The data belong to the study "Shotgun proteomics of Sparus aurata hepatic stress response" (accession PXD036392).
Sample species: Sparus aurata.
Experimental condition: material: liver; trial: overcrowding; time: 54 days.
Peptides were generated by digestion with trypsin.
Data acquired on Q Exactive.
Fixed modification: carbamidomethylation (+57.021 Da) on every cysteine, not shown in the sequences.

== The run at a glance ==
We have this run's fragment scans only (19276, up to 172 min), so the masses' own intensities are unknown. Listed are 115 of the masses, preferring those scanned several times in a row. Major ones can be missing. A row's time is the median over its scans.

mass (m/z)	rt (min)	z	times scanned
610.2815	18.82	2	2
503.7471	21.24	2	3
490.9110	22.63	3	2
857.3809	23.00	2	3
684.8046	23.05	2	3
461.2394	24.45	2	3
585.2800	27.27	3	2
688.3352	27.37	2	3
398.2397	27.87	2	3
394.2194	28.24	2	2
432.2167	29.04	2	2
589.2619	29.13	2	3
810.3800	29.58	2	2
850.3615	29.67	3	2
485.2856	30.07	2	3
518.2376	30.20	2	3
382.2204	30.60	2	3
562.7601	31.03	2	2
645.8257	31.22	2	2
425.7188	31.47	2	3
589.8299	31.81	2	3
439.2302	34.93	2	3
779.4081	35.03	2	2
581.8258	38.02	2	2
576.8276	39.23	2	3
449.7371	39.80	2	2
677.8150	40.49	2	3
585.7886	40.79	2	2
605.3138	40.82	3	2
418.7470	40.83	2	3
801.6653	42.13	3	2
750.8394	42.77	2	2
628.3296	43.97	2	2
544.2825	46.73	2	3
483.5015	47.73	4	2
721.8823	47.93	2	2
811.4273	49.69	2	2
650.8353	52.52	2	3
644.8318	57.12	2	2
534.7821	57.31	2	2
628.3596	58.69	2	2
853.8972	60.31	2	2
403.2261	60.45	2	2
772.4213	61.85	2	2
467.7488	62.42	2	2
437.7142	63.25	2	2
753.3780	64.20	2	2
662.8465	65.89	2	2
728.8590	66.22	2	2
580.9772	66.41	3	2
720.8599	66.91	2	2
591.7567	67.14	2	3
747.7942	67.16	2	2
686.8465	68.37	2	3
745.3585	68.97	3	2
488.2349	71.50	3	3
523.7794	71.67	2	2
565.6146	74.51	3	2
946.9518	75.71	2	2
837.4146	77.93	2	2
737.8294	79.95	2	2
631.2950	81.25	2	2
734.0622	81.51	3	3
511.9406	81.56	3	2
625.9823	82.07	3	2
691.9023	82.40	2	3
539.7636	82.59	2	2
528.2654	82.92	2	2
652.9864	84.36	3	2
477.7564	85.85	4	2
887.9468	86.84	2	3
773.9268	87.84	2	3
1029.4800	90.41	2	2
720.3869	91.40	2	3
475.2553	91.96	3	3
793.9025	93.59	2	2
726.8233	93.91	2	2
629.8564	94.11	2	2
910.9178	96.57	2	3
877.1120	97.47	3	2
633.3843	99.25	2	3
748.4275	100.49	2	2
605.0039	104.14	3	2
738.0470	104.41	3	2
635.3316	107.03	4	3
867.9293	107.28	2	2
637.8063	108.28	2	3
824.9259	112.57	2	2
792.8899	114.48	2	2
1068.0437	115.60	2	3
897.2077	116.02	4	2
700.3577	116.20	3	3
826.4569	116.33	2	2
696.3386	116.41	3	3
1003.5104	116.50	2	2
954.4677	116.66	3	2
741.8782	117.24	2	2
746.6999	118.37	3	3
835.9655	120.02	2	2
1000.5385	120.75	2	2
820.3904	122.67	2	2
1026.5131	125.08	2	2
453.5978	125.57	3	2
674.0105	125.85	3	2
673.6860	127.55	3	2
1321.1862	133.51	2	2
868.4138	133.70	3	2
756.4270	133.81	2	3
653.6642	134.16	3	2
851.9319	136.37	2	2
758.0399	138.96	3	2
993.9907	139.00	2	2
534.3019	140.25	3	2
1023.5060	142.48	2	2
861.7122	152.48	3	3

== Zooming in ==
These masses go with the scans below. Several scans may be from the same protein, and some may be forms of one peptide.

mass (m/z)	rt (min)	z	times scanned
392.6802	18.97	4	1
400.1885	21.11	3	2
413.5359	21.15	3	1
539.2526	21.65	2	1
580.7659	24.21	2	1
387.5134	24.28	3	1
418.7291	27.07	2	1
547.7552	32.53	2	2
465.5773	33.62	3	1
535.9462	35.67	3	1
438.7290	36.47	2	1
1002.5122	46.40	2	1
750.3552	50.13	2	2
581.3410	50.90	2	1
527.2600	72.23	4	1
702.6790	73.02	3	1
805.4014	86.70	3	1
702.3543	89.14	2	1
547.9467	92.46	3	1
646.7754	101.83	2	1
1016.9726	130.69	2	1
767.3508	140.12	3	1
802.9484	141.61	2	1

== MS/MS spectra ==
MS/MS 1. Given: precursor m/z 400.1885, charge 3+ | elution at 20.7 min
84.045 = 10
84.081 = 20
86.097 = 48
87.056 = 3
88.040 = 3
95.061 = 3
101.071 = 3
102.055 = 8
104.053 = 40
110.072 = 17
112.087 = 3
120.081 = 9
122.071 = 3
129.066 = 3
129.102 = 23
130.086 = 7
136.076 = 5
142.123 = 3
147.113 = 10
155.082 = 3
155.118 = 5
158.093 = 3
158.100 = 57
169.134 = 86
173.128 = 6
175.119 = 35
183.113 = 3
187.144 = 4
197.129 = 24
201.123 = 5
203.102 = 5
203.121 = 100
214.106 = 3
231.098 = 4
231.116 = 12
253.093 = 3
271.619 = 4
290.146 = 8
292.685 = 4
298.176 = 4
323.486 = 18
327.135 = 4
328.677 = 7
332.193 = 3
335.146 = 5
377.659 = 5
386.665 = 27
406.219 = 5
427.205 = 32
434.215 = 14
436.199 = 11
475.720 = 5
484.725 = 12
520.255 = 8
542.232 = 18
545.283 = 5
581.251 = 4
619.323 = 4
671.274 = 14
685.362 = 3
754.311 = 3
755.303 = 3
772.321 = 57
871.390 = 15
Fragment annotation:
  84.045 imm(E-H2O)
  88.040 imm(D)
  102.055 imm(E)
  104.053 imm(M)
  110.072 imm(H)
  112.087 imm(R-NH3)
  158.093 y1-NH3+
  169.134 internal VP-CO
  173.128 internal VT-CO
  175.119 y1+
  183.113 internal VT-H2O
  197.129 internal VP
  201.123 internal VT
  203.102 internal TE-CO
  203.121 a2+
  214.106 y3++
  231.098 internal TE
  231.116 b2+
  253.093 internal DH
  271.619 y4++
  290.146 y2+
  298.176 internal PVT
  323.486 y8+++
  327.135 y5-H2O++
  377.659 y6-H2O++
  386.665 y6++
  427.205 y3+
  436.199 y7++
  475.720 y8-H2O++
  484.725 y8++
  542.232 y4+
  671.274 y5+
  754.311 y6-H2O+
  772.321 y6+
  871.390 y7+
Candidate peptides:
  MVPVTEDHDR	0.99
Source protein: Biliverdin reductase B (BLVRB, A0A671VDX8)

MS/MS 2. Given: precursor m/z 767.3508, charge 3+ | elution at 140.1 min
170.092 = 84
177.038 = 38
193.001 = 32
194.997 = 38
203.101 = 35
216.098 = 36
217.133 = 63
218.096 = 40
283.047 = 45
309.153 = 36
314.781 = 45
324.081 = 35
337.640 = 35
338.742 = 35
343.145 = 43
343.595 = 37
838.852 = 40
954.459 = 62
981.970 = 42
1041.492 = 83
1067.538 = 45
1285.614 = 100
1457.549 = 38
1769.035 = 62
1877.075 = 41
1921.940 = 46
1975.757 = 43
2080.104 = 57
Fragment annotation:
  218.096 a2+
  343.145 b3+
  954.459 y8+
  1041.492 y9+
  1285.614 y11+
Candidate peptides:
  NMPGGMQVAEPFSDEAMLFTK	0.60
Source protein: Staphylococcal nuclease domain-containing protein (SND1, A0A671Z3A8), if the peptide is right

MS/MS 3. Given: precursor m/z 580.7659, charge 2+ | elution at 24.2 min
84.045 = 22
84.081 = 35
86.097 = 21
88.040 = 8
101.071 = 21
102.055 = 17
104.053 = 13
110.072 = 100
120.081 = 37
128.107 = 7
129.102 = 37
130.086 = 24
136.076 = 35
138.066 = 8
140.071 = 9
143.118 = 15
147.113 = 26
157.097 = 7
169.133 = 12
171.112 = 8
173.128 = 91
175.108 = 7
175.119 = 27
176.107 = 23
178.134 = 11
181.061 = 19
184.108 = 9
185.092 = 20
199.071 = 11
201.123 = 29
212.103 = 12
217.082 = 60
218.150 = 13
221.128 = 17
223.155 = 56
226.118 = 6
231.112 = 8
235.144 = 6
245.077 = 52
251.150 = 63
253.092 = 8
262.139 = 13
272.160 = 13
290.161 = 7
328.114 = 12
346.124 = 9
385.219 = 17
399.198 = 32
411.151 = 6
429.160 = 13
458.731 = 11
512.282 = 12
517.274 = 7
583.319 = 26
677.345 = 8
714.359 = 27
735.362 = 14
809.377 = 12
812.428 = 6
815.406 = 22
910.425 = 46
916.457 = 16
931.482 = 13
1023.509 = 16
Fragment annotation:
  84.045 imm(E-H2O)
  84.081 imm(K-NH3)
  86.097 imm(L/I)
  88.040 a1+
  102.055 imm(E)
  104.053 imm(M)
  110.072 imm(H)
  129.102 y1-H2O+
  130.086 y1-NH3+
  147.113 y1+
  217.082 a2+
  245.077 b2+
  262.139 y2+
  328.114 b3-H2O+
  346.124 b3+
  399.198 y3+
  429.160 b4-H2O+
  458.731 y8++
  512.282 y4+
  583.319 y5+
  714.359 y6+
  815.406 y7+
  916.457 y8+
Candidate peptides:
  DETTMALHDK	0.99
Source protein: adenosine kinase (ADK, A0A671YU26)
Probably co-isolated: HLTYENVER, charge 2, m/z 580.79; its peaks: y1+ 175.119, b2+ 251.150, y4+ 517.274, y6+ 809.377, y7+ 910.425, y8+ 1023.509

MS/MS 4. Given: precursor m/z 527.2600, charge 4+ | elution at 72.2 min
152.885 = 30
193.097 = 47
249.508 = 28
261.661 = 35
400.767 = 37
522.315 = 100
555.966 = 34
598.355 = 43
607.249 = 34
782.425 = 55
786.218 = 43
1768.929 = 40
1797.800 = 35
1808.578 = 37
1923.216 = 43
Fragment annotation:
  261.661 y4++
  522.315 y4+
  782.425 y6+
Candidate peptides:
  MQAASHEPPEFVPYPHLR	0.60
Source protein: Cytochrome c oxidase subunit (COX6a2, A0A0F6MX59), if the peptide is right

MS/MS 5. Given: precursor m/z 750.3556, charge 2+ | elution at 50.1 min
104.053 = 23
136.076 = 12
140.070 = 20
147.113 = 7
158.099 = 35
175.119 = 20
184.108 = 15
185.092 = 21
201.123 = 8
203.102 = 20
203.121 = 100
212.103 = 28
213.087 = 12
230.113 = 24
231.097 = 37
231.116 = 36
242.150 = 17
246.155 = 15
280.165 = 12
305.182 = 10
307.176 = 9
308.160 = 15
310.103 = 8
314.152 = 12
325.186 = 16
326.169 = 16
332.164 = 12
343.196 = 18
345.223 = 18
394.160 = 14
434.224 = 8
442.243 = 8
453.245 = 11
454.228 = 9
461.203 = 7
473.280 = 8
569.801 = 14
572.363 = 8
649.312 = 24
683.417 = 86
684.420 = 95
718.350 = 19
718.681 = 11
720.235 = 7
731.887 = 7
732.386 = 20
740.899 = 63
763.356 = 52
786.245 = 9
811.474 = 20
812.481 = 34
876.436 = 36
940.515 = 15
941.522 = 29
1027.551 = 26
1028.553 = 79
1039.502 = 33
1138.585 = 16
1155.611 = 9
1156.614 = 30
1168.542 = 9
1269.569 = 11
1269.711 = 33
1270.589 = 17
Fragment annotation:
  104.053 imm(M)
  136.076 imm(Y)
  147.113 y1+
  201.123 y2-NH3+
  203.121 a2+
  231.116 b2+
  305.182 y3+
  314.152 b3-H2O+
  332.164 b3+
  394.160 internal TEY
  434.224 y4+
  461.203 b4+
  649.312 y6+
  763.356 y7+
  876.436 y8+
  1039.502 y9+
  1168.542 y10+
Candidate peptides:
  MVTEYLNSQESAK	0.99
Source protein: Staphylococcal nuclease domain-containing protein (SND1, A0A671Z3A8)

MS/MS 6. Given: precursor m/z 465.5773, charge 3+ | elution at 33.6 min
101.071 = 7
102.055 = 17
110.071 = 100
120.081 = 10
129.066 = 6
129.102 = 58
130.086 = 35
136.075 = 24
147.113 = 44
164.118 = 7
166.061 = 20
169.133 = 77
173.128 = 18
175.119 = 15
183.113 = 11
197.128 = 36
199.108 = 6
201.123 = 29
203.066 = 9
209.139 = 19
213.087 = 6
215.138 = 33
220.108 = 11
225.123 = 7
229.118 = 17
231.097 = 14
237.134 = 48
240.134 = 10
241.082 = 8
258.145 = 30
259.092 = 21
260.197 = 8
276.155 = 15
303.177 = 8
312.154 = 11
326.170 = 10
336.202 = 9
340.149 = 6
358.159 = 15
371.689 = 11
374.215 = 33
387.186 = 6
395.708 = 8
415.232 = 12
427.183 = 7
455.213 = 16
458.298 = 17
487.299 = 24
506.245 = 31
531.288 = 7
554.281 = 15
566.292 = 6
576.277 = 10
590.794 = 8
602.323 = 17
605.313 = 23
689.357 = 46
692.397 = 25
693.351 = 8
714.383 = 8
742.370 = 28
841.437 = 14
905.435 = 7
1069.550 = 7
Fragment annotation:
  102.055 imm(E)
  110.071 imm(H)
  129.102 y1-H2O+
  130.086 y1-NH3+
  147.113 y1+
  169.133 a2+
  173.128 internal VT-CO
  183.113 internal VT-H2O
  197.128 b2+
  201.123 internal VT
  209.139 internal VH-CO
  213.087 internal TE-H2O
  229.118 internal VE
  231.097 internal TE
  237.134 internal VH
  241.082 internal EE-H2O
  258.145 y2-H2O+
  259.092 internal EE
  276.155 y2+
  326.170 b3+
  336.202 internal VVH
  340.149 internal VEE-H2O
  358.159 internal VEE
  371.689 y6++
  387.186 y3-H2O+
  395.708 b7++
  455.213 b4+
  506.245 y4+
  554.281 b5+
  590.794 y10-H2O++
  605.313 y5+
  742.370 y6+
  841.437 y7+
  1069.550 y9+
Candidate peptides:
  PVEEVVHVTEEK	0.99
Source protein: Staphylococcal nuclease domain-containing protein (SND1, A0A671Z3A8)

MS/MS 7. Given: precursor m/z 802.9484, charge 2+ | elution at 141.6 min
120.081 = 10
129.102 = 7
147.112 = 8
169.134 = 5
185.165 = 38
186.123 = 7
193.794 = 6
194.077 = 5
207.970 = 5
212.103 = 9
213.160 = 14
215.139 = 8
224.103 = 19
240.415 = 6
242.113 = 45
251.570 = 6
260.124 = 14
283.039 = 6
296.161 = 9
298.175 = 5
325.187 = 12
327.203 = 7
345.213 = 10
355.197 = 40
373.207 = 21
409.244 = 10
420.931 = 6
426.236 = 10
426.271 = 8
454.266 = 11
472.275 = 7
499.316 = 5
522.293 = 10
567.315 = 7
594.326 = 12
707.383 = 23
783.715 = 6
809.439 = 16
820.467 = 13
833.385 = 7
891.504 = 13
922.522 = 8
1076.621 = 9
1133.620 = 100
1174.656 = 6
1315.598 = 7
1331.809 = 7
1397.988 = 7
Fragment annotation:
  120.081 imm(F)
  129.102 y1-H2O+
  147.112 y1+
  185.165 internal LV-CO
  212.103 internal PN
  213.160 internal LV
  215.139 internal TL
  242.113 b3-H2O+
  260.124 b3+
  325.187 internal PNL
  345.213 a4+
  355.197 b4-H2O+
  373.207 b4+
  426.236 internal PNLT
  454.266 b5-H2O+
  472.275 b5+
  522.293 y4+
  567.315 y10++
  809.439 y7+
  922.522 y8+
  1133.620 y10+
Candidate peptides:
  GTTLVPNLTSVLFDK	0.99
Source protein: Cytochrome P450, family 2, subfamily N, polypeptide 13 (LOC115592003, A0A671VYZ4)

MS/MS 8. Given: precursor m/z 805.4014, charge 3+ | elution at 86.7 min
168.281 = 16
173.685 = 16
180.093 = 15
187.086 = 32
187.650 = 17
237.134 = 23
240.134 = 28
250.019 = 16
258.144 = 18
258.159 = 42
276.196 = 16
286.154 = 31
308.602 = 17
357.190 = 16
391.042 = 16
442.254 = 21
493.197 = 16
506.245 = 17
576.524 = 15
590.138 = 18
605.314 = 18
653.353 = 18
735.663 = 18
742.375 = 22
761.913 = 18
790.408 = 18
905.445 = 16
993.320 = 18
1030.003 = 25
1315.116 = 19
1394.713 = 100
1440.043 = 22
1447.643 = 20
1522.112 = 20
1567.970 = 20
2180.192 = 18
Against scan 6, this peptide measures about 1019.47 Da heavier. Recurring here: scan 6's y4+, y5+ and y6+. Moved by the same mass, divided by the ion's charge: that scan's b7++ to 905.445 (b15++ here).
Fragment annotation:
  258.144 y2-H2O+
  258.159 a2+
  286.154 b2+
  357.190 b3+
  506.245 y4+
  605.314 y5+
  653.353 internal PVEEVV
  742.375 y6+
  761.913 y13++
  905.445 b15++
  1394.713 y12+
Candidate peptides:
  VWANYEEKPVEEVVHVTEEK	0.90
Source protein: Staphylococcal nuclease domain-containing protein (SND1, A0A671Z3A8)

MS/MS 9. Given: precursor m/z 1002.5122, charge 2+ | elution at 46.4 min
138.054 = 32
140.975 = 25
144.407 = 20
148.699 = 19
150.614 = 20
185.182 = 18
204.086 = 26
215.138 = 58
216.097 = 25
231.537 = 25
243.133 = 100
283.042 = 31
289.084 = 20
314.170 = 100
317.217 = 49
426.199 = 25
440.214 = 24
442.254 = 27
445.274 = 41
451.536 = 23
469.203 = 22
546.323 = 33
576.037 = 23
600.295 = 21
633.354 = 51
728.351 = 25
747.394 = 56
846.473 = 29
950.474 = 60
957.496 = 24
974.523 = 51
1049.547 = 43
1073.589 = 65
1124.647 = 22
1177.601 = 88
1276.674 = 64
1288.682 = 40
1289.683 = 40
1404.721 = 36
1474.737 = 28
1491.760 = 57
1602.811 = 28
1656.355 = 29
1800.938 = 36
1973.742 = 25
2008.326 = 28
Fragment annotation:
  215.138 a2+
  243.133 b2+
  600.295 b5+
  728.351 b6+
  1276.674 y11+
  1404.721 y12+
Candidate peptides:
  LEQQTQASARELENMKK	0.60
Source protein: Centromere protein F (cenpf, A0A671UUL7), if the peptide is right

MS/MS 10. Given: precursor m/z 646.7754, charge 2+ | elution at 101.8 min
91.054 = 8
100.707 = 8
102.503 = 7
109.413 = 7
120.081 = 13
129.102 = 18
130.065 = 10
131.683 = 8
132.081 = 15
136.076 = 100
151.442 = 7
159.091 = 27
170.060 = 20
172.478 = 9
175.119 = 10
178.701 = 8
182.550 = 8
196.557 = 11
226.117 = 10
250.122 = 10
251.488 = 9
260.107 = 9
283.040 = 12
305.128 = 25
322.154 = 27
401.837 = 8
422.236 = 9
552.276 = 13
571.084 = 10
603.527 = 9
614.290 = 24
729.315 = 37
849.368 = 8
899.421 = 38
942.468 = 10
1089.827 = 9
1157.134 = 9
Fragment annotation:
  120.081 imm(F)
  136.076 imm(Y)
  175.119 y1+
  614.290 y4+
  729.315 y5+
  899.421 y7+
Candidate peptides:
  DDYGLDFYER	0.90
Source protein: Dehydrogenase/reductase (SDR family) member 9 (DHRS9, A0A671TML1)

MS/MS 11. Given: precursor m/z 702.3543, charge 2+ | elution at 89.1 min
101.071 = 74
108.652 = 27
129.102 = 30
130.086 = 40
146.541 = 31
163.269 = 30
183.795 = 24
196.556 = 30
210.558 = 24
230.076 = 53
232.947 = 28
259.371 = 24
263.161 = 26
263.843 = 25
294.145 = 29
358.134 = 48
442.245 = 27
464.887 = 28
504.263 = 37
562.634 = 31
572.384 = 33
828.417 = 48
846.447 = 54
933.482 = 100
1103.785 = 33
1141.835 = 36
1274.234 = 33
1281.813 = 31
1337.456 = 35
Fragment annotation:
  101.071 imm(Q)
  129.102 y1-H2O+
  130.086 y1-NH3+
  230.076 b2+
  358.134 b3+
  504.263 y4+
  846.447 y7+
  933.482 y8+
Candidate peptides:
  DNQLSTLQDELK	0.90
Source protein: Ribosome binding protein 1a (RRBP1, A0A671YV38)

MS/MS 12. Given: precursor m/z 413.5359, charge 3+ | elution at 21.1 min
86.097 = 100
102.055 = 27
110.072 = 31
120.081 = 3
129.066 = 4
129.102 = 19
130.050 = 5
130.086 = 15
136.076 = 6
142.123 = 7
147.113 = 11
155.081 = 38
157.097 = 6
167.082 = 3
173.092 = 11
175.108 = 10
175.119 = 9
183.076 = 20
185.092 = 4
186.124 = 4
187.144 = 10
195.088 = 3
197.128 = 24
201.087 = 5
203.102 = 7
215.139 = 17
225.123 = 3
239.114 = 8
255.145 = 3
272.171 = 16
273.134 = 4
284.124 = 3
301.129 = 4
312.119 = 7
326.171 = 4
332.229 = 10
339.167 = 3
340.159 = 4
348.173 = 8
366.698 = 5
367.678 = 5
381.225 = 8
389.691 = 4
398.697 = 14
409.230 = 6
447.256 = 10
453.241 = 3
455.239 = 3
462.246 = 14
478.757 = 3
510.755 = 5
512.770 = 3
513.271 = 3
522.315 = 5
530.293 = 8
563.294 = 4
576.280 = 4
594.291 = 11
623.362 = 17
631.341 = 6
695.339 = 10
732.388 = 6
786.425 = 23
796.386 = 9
Fragment annotation:
  86.097 imm(L/I)
  102.055 a1+
  129.102 y1-H2O+
  130.086 y1-NH3+
  147.113 y1+
  173.092 a2+
  175.108 internal TT-CO
  183.076 b2-H2O+
  185.092 internal TT-H2O
  186.124 internal GK
  201.087 b2+
  203.102 internal TT
  312.119 b3-H2O+
  332.229 y3+
  339.167 y6-H2O++
  348.173 y6++
  366.698 y7-CH4SO++
  389.691 y7-H2O++
  398.697 y7++
  447.256 y4+
  455.239 y8++
  510.755 y9-H2O++
  530.293 y5-CH4SO+
  576.280 y5-H2O+
  594.291 y5+
  631.341 y6-CH4SO+
  695.339 y6+
  732.388 y7-CH4SO+
  796.386 y7+
Candidate peptides:
  EAEITTM(ox)DGKK	0.99
Source protein: Fatty acid-binding protein, liver-type (Q4QY75)
Probably co-isolated: ITTHYTIHPR, charge 3, m/z 413.56; its peaks: y1+ 175.119, b2+ 215.139, y2+ 272.171, y3+ 409.230, y4+ 522.315, y5+ 623.362, y6+ 786.425

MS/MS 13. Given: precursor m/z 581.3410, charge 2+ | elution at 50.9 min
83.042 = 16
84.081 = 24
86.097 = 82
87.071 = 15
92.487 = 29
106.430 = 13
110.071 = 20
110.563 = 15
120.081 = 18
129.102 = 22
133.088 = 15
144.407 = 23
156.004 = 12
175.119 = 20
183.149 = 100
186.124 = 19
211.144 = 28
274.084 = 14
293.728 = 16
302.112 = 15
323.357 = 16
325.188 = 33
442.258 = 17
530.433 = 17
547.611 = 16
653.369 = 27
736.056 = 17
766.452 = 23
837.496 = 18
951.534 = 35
Fragment annotation:
  86.097 imm(L/I)
  110.071 imm(H)
  175.119 y1+
  183.149 a2+
  211.144 b2+
  325.188 b3+
  653.369 y5+
  766.452 y6+
  837.496 y7+
  951.534 y8+
Candidate peptides:
  PINAIIEHVR	0.99
Source protein: Staphylococcal nuclease domain-containing protein (SND1, A0A671Z3A8)

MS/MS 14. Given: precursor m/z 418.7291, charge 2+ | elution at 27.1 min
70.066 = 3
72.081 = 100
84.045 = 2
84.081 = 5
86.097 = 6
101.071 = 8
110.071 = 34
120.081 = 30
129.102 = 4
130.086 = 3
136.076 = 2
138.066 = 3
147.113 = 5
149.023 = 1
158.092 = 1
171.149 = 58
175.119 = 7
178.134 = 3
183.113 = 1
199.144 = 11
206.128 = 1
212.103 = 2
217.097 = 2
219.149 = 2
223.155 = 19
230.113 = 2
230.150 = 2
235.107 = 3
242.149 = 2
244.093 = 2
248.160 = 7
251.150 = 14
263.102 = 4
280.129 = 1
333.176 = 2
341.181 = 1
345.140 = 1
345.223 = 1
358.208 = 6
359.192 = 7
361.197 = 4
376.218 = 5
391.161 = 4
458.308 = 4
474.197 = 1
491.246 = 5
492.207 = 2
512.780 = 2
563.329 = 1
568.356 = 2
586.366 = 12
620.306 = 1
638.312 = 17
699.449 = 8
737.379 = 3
Fragment annotation:
  72.081 imm(V)
  84.045 imm(Q-NH3)
  84.081 imm(K-NH3)
  101.071 imm(Q)
  120.081 imm(F)
  129.102 y1-H2O+
  130.086 y1-NH3+
  147.113 y1+
  171.149 a2+
  199.144 b2+
  212.103 internal QT-H2O
  230.113 internal QT
  230.150 y2-H2O+
  235.107 internal FD-CO
  244.093 internal DQ
  248.160 y2+
  263.102 internal FD
  345.140 internal DQT
  358.208 y3-H2O+
  359.192 y3-NH3+
  376.218 y3+
  391.161 internal FDQ
  491.246 y4+
  492.207 internal FDQT
  620.306 y5-H2O+
  638.312 y5+
  737.379 y6+
Candidate peptides:
  VVFDQTK	0.99
Source protein: Triosephosphate isomerase (TPI1, A0A671Y7U2)

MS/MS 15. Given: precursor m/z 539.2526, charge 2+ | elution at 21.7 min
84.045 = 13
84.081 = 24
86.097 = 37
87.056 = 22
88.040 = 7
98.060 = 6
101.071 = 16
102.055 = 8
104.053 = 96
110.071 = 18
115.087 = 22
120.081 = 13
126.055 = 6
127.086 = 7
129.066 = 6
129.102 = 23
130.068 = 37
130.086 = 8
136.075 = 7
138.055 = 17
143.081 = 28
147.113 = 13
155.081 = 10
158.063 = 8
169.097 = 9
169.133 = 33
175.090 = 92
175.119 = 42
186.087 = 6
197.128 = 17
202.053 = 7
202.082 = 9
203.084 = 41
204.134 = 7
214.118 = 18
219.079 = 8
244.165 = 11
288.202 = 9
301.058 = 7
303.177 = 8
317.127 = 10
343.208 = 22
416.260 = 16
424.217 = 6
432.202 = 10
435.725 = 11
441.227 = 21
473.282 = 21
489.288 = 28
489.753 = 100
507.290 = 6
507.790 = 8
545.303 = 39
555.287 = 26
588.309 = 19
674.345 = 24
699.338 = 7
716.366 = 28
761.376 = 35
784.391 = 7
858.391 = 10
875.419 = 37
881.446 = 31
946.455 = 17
Fragment annotation:
  84.045 imm(E-H2O)
  86.097 imm(L/I)
  87.056 imm(N)
  101.071 imm(Q)
  102.055 imm(E)
  104.053 imm(M)
  175.090 a2+
  175.119 y1+
  203.084 b2+
  288.202 y2+
  317.127 b3+
  416.260 y3+
  545.303 y4+
  674.345 y5+
  761.376 y6+
  858.391 y7-NH3+
  875.419 y7+
  946.455 y8+
Candidate peptides:
  MANSEEQLR	0.99
Source protein: Ribosome binding protein 1a (RRBP1, A0A671YV38)
Probably co-isolated: VPPTQPDAPR, charge 2, m/z 539.29; its peaks: b2+ 197.128, y3+ 343.208, y5+ 555.287, y7+ 784.391, y8+ 881.446

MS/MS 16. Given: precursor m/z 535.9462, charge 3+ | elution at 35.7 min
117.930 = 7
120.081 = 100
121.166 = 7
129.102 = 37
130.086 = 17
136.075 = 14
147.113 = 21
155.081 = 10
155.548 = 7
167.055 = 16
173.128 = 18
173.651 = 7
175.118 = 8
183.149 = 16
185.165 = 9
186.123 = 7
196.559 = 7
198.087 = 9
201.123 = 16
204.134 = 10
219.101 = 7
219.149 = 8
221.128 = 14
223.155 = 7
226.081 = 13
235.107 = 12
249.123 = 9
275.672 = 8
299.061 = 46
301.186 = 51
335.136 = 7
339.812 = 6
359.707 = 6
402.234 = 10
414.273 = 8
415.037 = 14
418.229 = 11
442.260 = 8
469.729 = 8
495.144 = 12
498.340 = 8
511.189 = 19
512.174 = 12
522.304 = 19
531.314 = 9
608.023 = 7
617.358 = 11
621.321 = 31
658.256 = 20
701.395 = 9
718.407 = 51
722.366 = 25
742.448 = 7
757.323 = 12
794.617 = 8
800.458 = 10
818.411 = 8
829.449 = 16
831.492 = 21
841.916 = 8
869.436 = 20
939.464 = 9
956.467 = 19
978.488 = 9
Fragment annotation:
  120.081 imm(F)
  129.102 y1-H2O+
  130.086 y1-NH3+
  147.113 y1+
  186.123 y2-H2O+
  204.134 y2+
  226.081 b2-NH3+
  301.186 y3+
  359.707 y7++
  402.234 y4+
  418.229 internal TSKT
  511.189 b5-H2O+
  512.174 b5-NH3+
  617.358 y6+
  658.256 b6-H2O+
  718.407 y7+
  757.323 b7-H2O+
  831.492 y8+
Candidate peptides:
  QNGNDFVITSKTPGK	0.99
Source protein: Fatty acid-binding protein, liver-type (Q4QY75)

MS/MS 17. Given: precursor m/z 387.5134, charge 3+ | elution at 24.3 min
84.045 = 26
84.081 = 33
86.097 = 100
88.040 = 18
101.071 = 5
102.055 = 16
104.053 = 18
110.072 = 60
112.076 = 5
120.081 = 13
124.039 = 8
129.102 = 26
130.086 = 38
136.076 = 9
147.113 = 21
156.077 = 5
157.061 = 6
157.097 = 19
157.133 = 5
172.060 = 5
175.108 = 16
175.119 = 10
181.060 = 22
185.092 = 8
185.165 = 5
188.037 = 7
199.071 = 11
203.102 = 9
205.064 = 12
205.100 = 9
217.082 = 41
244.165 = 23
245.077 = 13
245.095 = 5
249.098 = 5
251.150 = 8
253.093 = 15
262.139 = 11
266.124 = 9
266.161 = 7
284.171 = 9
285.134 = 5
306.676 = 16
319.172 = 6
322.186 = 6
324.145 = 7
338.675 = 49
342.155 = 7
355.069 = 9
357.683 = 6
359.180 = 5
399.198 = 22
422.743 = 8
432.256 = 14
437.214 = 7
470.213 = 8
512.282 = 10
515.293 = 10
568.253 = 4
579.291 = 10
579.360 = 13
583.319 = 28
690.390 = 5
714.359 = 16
The same neutral mass as scan 3, at another charge and at about the same time. Recurring here: scan 3's b2+, y1+, y2+, y3+, y4+, y5+ and y6+.
Fragment annotation:
  84.045 imm(E-H2O)
  84.081 imm(K-NH3)
  86.097 imm(L/I)
  88.040 a1+
  102.055 imm(E)
  104.053 imm(M)
  110.072 imm(H)
  129.102 y1-H2O+
  130.086 y1-NH3+
  147.113 y1+
  175.108 internal TT-CO
  185.092 internal TT-H2O
  203.102 internal TT
  217.082 a2+
  245.077 b2+
  251.150 internal LH
  253.093 internal HD
  262.139 y2+
  322.186 internal ALH
  357.683 y6++
  399.198 y3+
  437.214 internal ALHD
  512.282 y4+
  583.319 y5+
  714.359 y6+
Candidate peptides:
  DETTMALHDK	0.99
Source protein: adenosine kinase (ADK, A0A671YU26)

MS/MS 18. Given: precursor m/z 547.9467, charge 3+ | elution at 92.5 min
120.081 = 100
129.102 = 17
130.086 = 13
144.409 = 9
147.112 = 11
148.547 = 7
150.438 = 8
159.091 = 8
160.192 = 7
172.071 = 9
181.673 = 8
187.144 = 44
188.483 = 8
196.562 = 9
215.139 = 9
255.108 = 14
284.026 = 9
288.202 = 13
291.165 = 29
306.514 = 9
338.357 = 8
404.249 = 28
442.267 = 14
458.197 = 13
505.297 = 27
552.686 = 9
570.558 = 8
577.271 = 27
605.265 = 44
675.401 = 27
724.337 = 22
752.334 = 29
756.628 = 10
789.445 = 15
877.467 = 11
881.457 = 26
Fragment annotation:
  120.081 imm(F)
  129.102 y1-H2O+
  130.086 y1-NH3+
  147.112 y1+
  172.071 internal NG
  187.144 internal LT-CO
  215.139 internal LT
  255.108 b2-NH3+
  291.165 y3+
  404.249 y4+
  458.197 b4+
  505.297 y5+
  577.271 a5+
  605.265 b5+
  675.401 y7+
  724.337 a6+
  752.334 b6+
  789.445 y8+
Candidate peptides:
  DREGFFTNGLTLGSK	0.99
Source protein: Profilin (pfn2, A0A671Z4F9)

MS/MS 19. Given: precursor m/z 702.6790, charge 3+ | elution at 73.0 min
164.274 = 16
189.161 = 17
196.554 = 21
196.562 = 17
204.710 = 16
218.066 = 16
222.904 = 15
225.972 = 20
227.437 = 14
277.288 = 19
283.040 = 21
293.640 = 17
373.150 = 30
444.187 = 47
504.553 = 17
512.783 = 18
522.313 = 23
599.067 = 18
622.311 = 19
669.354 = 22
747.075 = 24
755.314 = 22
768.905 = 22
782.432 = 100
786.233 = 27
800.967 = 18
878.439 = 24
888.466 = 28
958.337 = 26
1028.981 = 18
Fragment annotation:
  522.313 y4+
  755.314 b7+
  782.432 y6+
Candidate peptides:
  MQAASHEPPEFVPYPHLR	0.60
Source protein: Cytochrome c oxidase subunit (COX6a2, A0A0F6MX59), if the peptide is right

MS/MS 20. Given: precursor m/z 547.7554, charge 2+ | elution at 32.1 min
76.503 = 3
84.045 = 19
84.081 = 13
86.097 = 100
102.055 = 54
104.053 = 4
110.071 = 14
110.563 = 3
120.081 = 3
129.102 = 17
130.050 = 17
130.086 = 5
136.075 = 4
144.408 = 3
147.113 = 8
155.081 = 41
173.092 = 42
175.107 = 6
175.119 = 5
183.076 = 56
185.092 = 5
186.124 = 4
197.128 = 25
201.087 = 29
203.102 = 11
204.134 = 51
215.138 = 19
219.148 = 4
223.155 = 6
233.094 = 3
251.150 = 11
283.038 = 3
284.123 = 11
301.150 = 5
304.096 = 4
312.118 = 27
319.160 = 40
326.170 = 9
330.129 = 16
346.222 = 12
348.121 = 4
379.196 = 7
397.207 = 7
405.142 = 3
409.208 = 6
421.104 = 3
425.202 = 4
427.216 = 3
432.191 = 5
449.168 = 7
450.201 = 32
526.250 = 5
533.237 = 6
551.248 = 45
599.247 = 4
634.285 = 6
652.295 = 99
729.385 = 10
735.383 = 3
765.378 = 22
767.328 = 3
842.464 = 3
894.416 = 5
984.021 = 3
Compared with scan 12, this peptide measures about 144.09 Da lighter. Recurring here: scan 12's b2+ and y1+. Shifted by that mass: scan 12's y5+ to 450.201 (y4+ here), y6+ to 551.248 (y5+ here), y7+ to 652.295 (y6+ here).
Fragment annotation:
  84.045 imm(E-H2O)
  84.081 imm(K-NH3)
  86.097 imm(L/I)
  102.055 a1+
  104.053 imm(M)
  129.102 y1-H2O+
  130.086 y1-NH3+
  147.113 y1+
  173.092 a2+
  175.107 internal TT-CO
  183.076 b2-H2O+
  185.092 internal TT-H2O
  186.124 y2-H2O+
  197.128 internal IT-H2O
  201.087 b2+
  203.102 internal TT
  204.134 y2+
  215.138 internal IT
  233.094 internal TM
  301.150 y3-H2O+
  304.096 internal MDG
  312.118 b3-H2O+
  319.160 y3+
  330.129 b3+
  348.121 internal TMD
  405.142 internal TMDG
  425.202 b4-H2O+
  432.191 y4-H2O+
  449.168 internal TTMD
  450.201 y4+
  526.250 b5-H2O+
  533.237 y5-H2O+
  551.248 y5+
  634.285 y6-H2O+
  652.295 y6+
  765.378 y7+
  894.416 y8+
Candidate peptides:
  EAEITTMDGK	0.99
Source protein: Fatty acid-binding protein, liver-type (Q4QY75)

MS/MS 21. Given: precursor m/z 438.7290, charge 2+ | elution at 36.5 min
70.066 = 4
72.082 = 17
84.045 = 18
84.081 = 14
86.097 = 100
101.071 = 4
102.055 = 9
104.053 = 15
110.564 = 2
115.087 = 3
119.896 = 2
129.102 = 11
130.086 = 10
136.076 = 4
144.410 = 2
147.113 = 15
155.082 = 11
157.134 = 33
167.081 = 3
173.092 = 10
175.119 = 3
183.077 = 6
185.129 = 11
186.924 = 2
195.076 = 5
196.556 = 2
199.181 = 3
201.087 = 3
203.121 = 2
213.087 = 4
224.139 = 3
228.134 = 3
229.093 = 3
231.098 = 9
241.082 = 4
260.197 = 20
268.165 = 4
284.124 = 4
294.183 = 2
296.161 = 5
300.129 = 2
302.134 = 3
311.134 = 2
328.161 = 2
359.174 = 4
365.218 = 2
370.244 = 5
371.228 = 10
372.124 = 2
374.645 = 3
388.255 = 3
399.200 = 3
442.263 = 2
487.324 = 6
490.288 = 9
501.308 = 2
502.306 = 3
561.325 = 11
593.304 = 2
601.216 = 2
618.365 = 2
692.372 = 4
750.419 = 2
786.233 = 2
Fragment annotation:
  72.082 imm(V)
  84.045 imm(E-H2O)
  84.081 imm(K-NH3)
  86.097 imm(L/I)
  101.071 imm(Q)
  102.055 a1+
  104.053 imm(M)
  129.102 y1-H2O+
  130.086 y1-NH3+
  147.113 y1+
  228.134 internal VQ
  231.098 a2+
  241.082 b2-H2O+
  260.197 y2+
  359.174 internal MVQ
  370.244 y3-H2O+
  371.228 y3-NH3+
  372.124 b3-H2O+
  388.255 y3+
  487.324 y4+
  618.365 y5+
Candidate peptides:
  EEMVQLK	0.95
Source protein: Ribosome binding protein 1a (RRBP1, A0A671YV38)

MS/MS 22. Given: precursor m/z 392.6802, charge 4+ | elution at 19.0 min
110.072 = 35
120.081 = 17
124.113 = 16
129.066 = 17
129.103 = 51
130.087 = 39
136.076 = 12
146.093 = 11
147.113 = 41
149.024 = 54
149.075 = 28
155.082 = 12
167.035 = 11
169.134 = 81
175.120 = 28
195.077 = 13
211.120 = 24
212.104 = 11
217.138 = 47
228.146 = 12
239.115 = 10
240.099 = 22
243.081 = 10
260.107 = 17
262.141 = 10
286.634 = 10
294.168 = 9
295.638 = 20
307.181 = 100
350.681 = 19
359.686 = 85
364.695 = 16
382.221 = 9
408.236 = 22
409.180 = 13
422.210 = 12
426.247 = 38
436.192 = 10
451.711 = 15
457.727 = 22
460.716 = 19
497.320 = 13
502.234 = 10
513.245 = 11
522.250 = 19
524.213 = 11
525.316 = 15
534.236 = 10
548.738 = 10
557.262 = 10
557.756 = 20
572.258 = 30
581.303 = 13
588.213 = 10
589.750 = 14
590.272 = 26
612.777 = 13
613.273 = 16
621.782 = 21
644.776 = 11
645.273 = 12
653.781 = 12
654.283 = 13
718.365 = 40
Fragment annotation:
  110.072 imm(H)
  129.103 y1-H2O+
  130.087 y1-NH3+
  136.076 imm(Y)
  147.113 y1+
  217.138 a2+
  262.141 y2+
  350.681 y5-H2O++
  359.686 y5++
  436.192 b10+++
  451.711 y7-H2O++
  460.716 y7++
  502.234 y8-CH4SO++
  534.236 y8++
  572.258 b9++
  581.303 y4+
  589.750 y9-NH3++
  644.776 b10-H2O++
  645.273 b10-NH3++
  653.781 b10++
  654.283 b10++ isotope
  718.365 y5+
Candidate peptides:
  IMQQM(ox)SDHRYDK	0.95
Source protein: Dimethylarginine dimethylaminohydrolase 1 (DDAH1, A0A671Y2H0)

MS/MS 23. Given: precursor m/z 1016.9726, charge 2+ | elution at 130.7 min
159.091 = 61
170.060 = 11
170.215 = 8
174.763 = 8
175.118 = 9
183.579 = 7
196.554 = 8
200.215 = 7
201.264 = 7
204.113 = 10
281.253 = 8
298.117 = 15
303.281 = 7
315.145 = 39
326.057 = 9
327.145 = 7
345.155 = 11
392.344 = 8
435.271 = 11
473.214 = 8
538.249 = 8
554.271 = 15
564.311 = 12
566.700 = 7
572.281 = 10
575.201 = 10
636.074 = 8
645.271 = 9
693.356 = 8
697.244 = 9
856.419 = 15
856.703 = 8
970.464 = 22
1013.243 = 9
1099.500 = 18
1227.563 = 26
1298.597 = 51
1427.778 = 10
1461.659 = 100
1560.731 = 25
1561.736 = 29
Fragment annotation:
  159.091 imm(W)
  175.118 y1+
  315.145 internal WQ
  327.145 b3-H2O+
  345.155 b3+
  435.271 y3+
  473.214 b4+
  554.271 b5-H2O+
  564.311 y4+
  572.281 b5+
  693.356 y5+
  856.419 y6+
  970.464 y7+
  1099.500 y8+
  1227.563 y9+
  1298.597 y10+
  1461.659 y11+
  1560.731 y12+
  1561.736 y12+ isotope
Candidate peptides:
  GTWQVYAQENYEEFLR	0.99
Source protein: Fatty acid-binding protein, liver-type (Q4QY75)

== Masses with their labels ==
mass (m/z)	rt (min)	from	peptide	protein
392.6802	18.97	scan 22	IMQQM(ox)SDHRYDK	DDAH1
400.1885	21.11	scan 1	MVPVTEDHDR	BLVRB
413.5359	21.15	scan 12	EAEITTM(ox)DGKK	Fatty acid-binding protein, liver-type (Q4QY75)
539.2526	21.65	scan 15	MANSEEQLR	RRBP1
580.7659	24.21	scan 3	DETTMALHDK	ADK
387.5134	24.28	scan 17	DETTMALHDK	ADK
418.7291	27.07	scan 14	VVFDQTK	TPI1
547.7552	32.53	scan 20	EAEITTMDGK	Fatty acid-binding protein, liver-type (Q4QY75)
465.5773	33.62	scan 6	PVEEVVHVTEEK	SND1
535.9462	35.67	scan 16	QNGNDFVITSKTPGK	Fatty acid-binding protein, liver-type (Q4QY75)
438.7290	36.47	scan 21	EEMVQLK	RRBP1
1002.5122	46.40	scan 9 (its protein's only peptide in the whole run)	LEQQTQASARELENMKK (uncertain)	cenpf, if the peptide is right (rests on one peptide)
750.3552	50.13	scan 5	MVTEYLNSQESAK	SND1
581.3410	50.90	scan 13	PINAIIEHVR	SND1
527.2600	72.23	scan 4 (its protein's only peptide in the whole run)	MQAASHEPPEFVPYPHLR (uncertain)	COX6a2, if the peptide is right (rests on one peptide)
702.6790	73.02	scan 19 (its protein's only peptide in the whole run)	MQAASHEPPEFVPYPHLR (uncertain)	COX6a2, if the peptide is right (rests on one peptide)
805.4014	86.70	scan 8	VWANYEEKPVEEVVHVTEEK	SND1
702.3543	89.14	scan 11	DNQLSTLQDELK	RRBP1
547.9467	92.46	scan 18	DREGFFTNGLTLGSK	pfn2
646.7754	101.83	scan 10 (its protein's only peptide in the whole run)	DDYGLDFYER	DHRS9 (rests on one peptide)
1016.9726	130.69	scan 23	GTWQVYAQENYEEFLR	Fatty acid-binding protein, liver-type (Q4QY75)
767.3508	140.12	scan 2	NMPGGMQVAEPFSDEAMLFTK (uncertain)	SND1, if the peptide is right
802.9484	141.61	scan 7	GTTLVPNLTSVLFDK	Cytochrome P450, family 2, subfamily N, polypeptide 13 (A0A671VYZ4)

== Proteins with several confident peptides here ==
- Scans 5, 6, 8 and 13: 4 peptides of Staphylococcal nuclease domain-containing protein (SND1, A0A671Z3A8). These scans cover residues 194-203, 658-677 and 875-887 of its 911 residues. Scan 2 may belong here too.
- Scans 11, 15 and 21: 3 peptides of Ribosome binding protein 1a (RRBP1, A0A671YV38). These scans cover residues 652-663, 703-709 and 864-872 of its 1092 residues.
- Scans 12, 16, 20 and 23: 4 peptides of Fatty acid-binding protein, liver-type (Q4QY75). These scans cover residues 5-20, 43-57 and 68-78 of its 126 residues.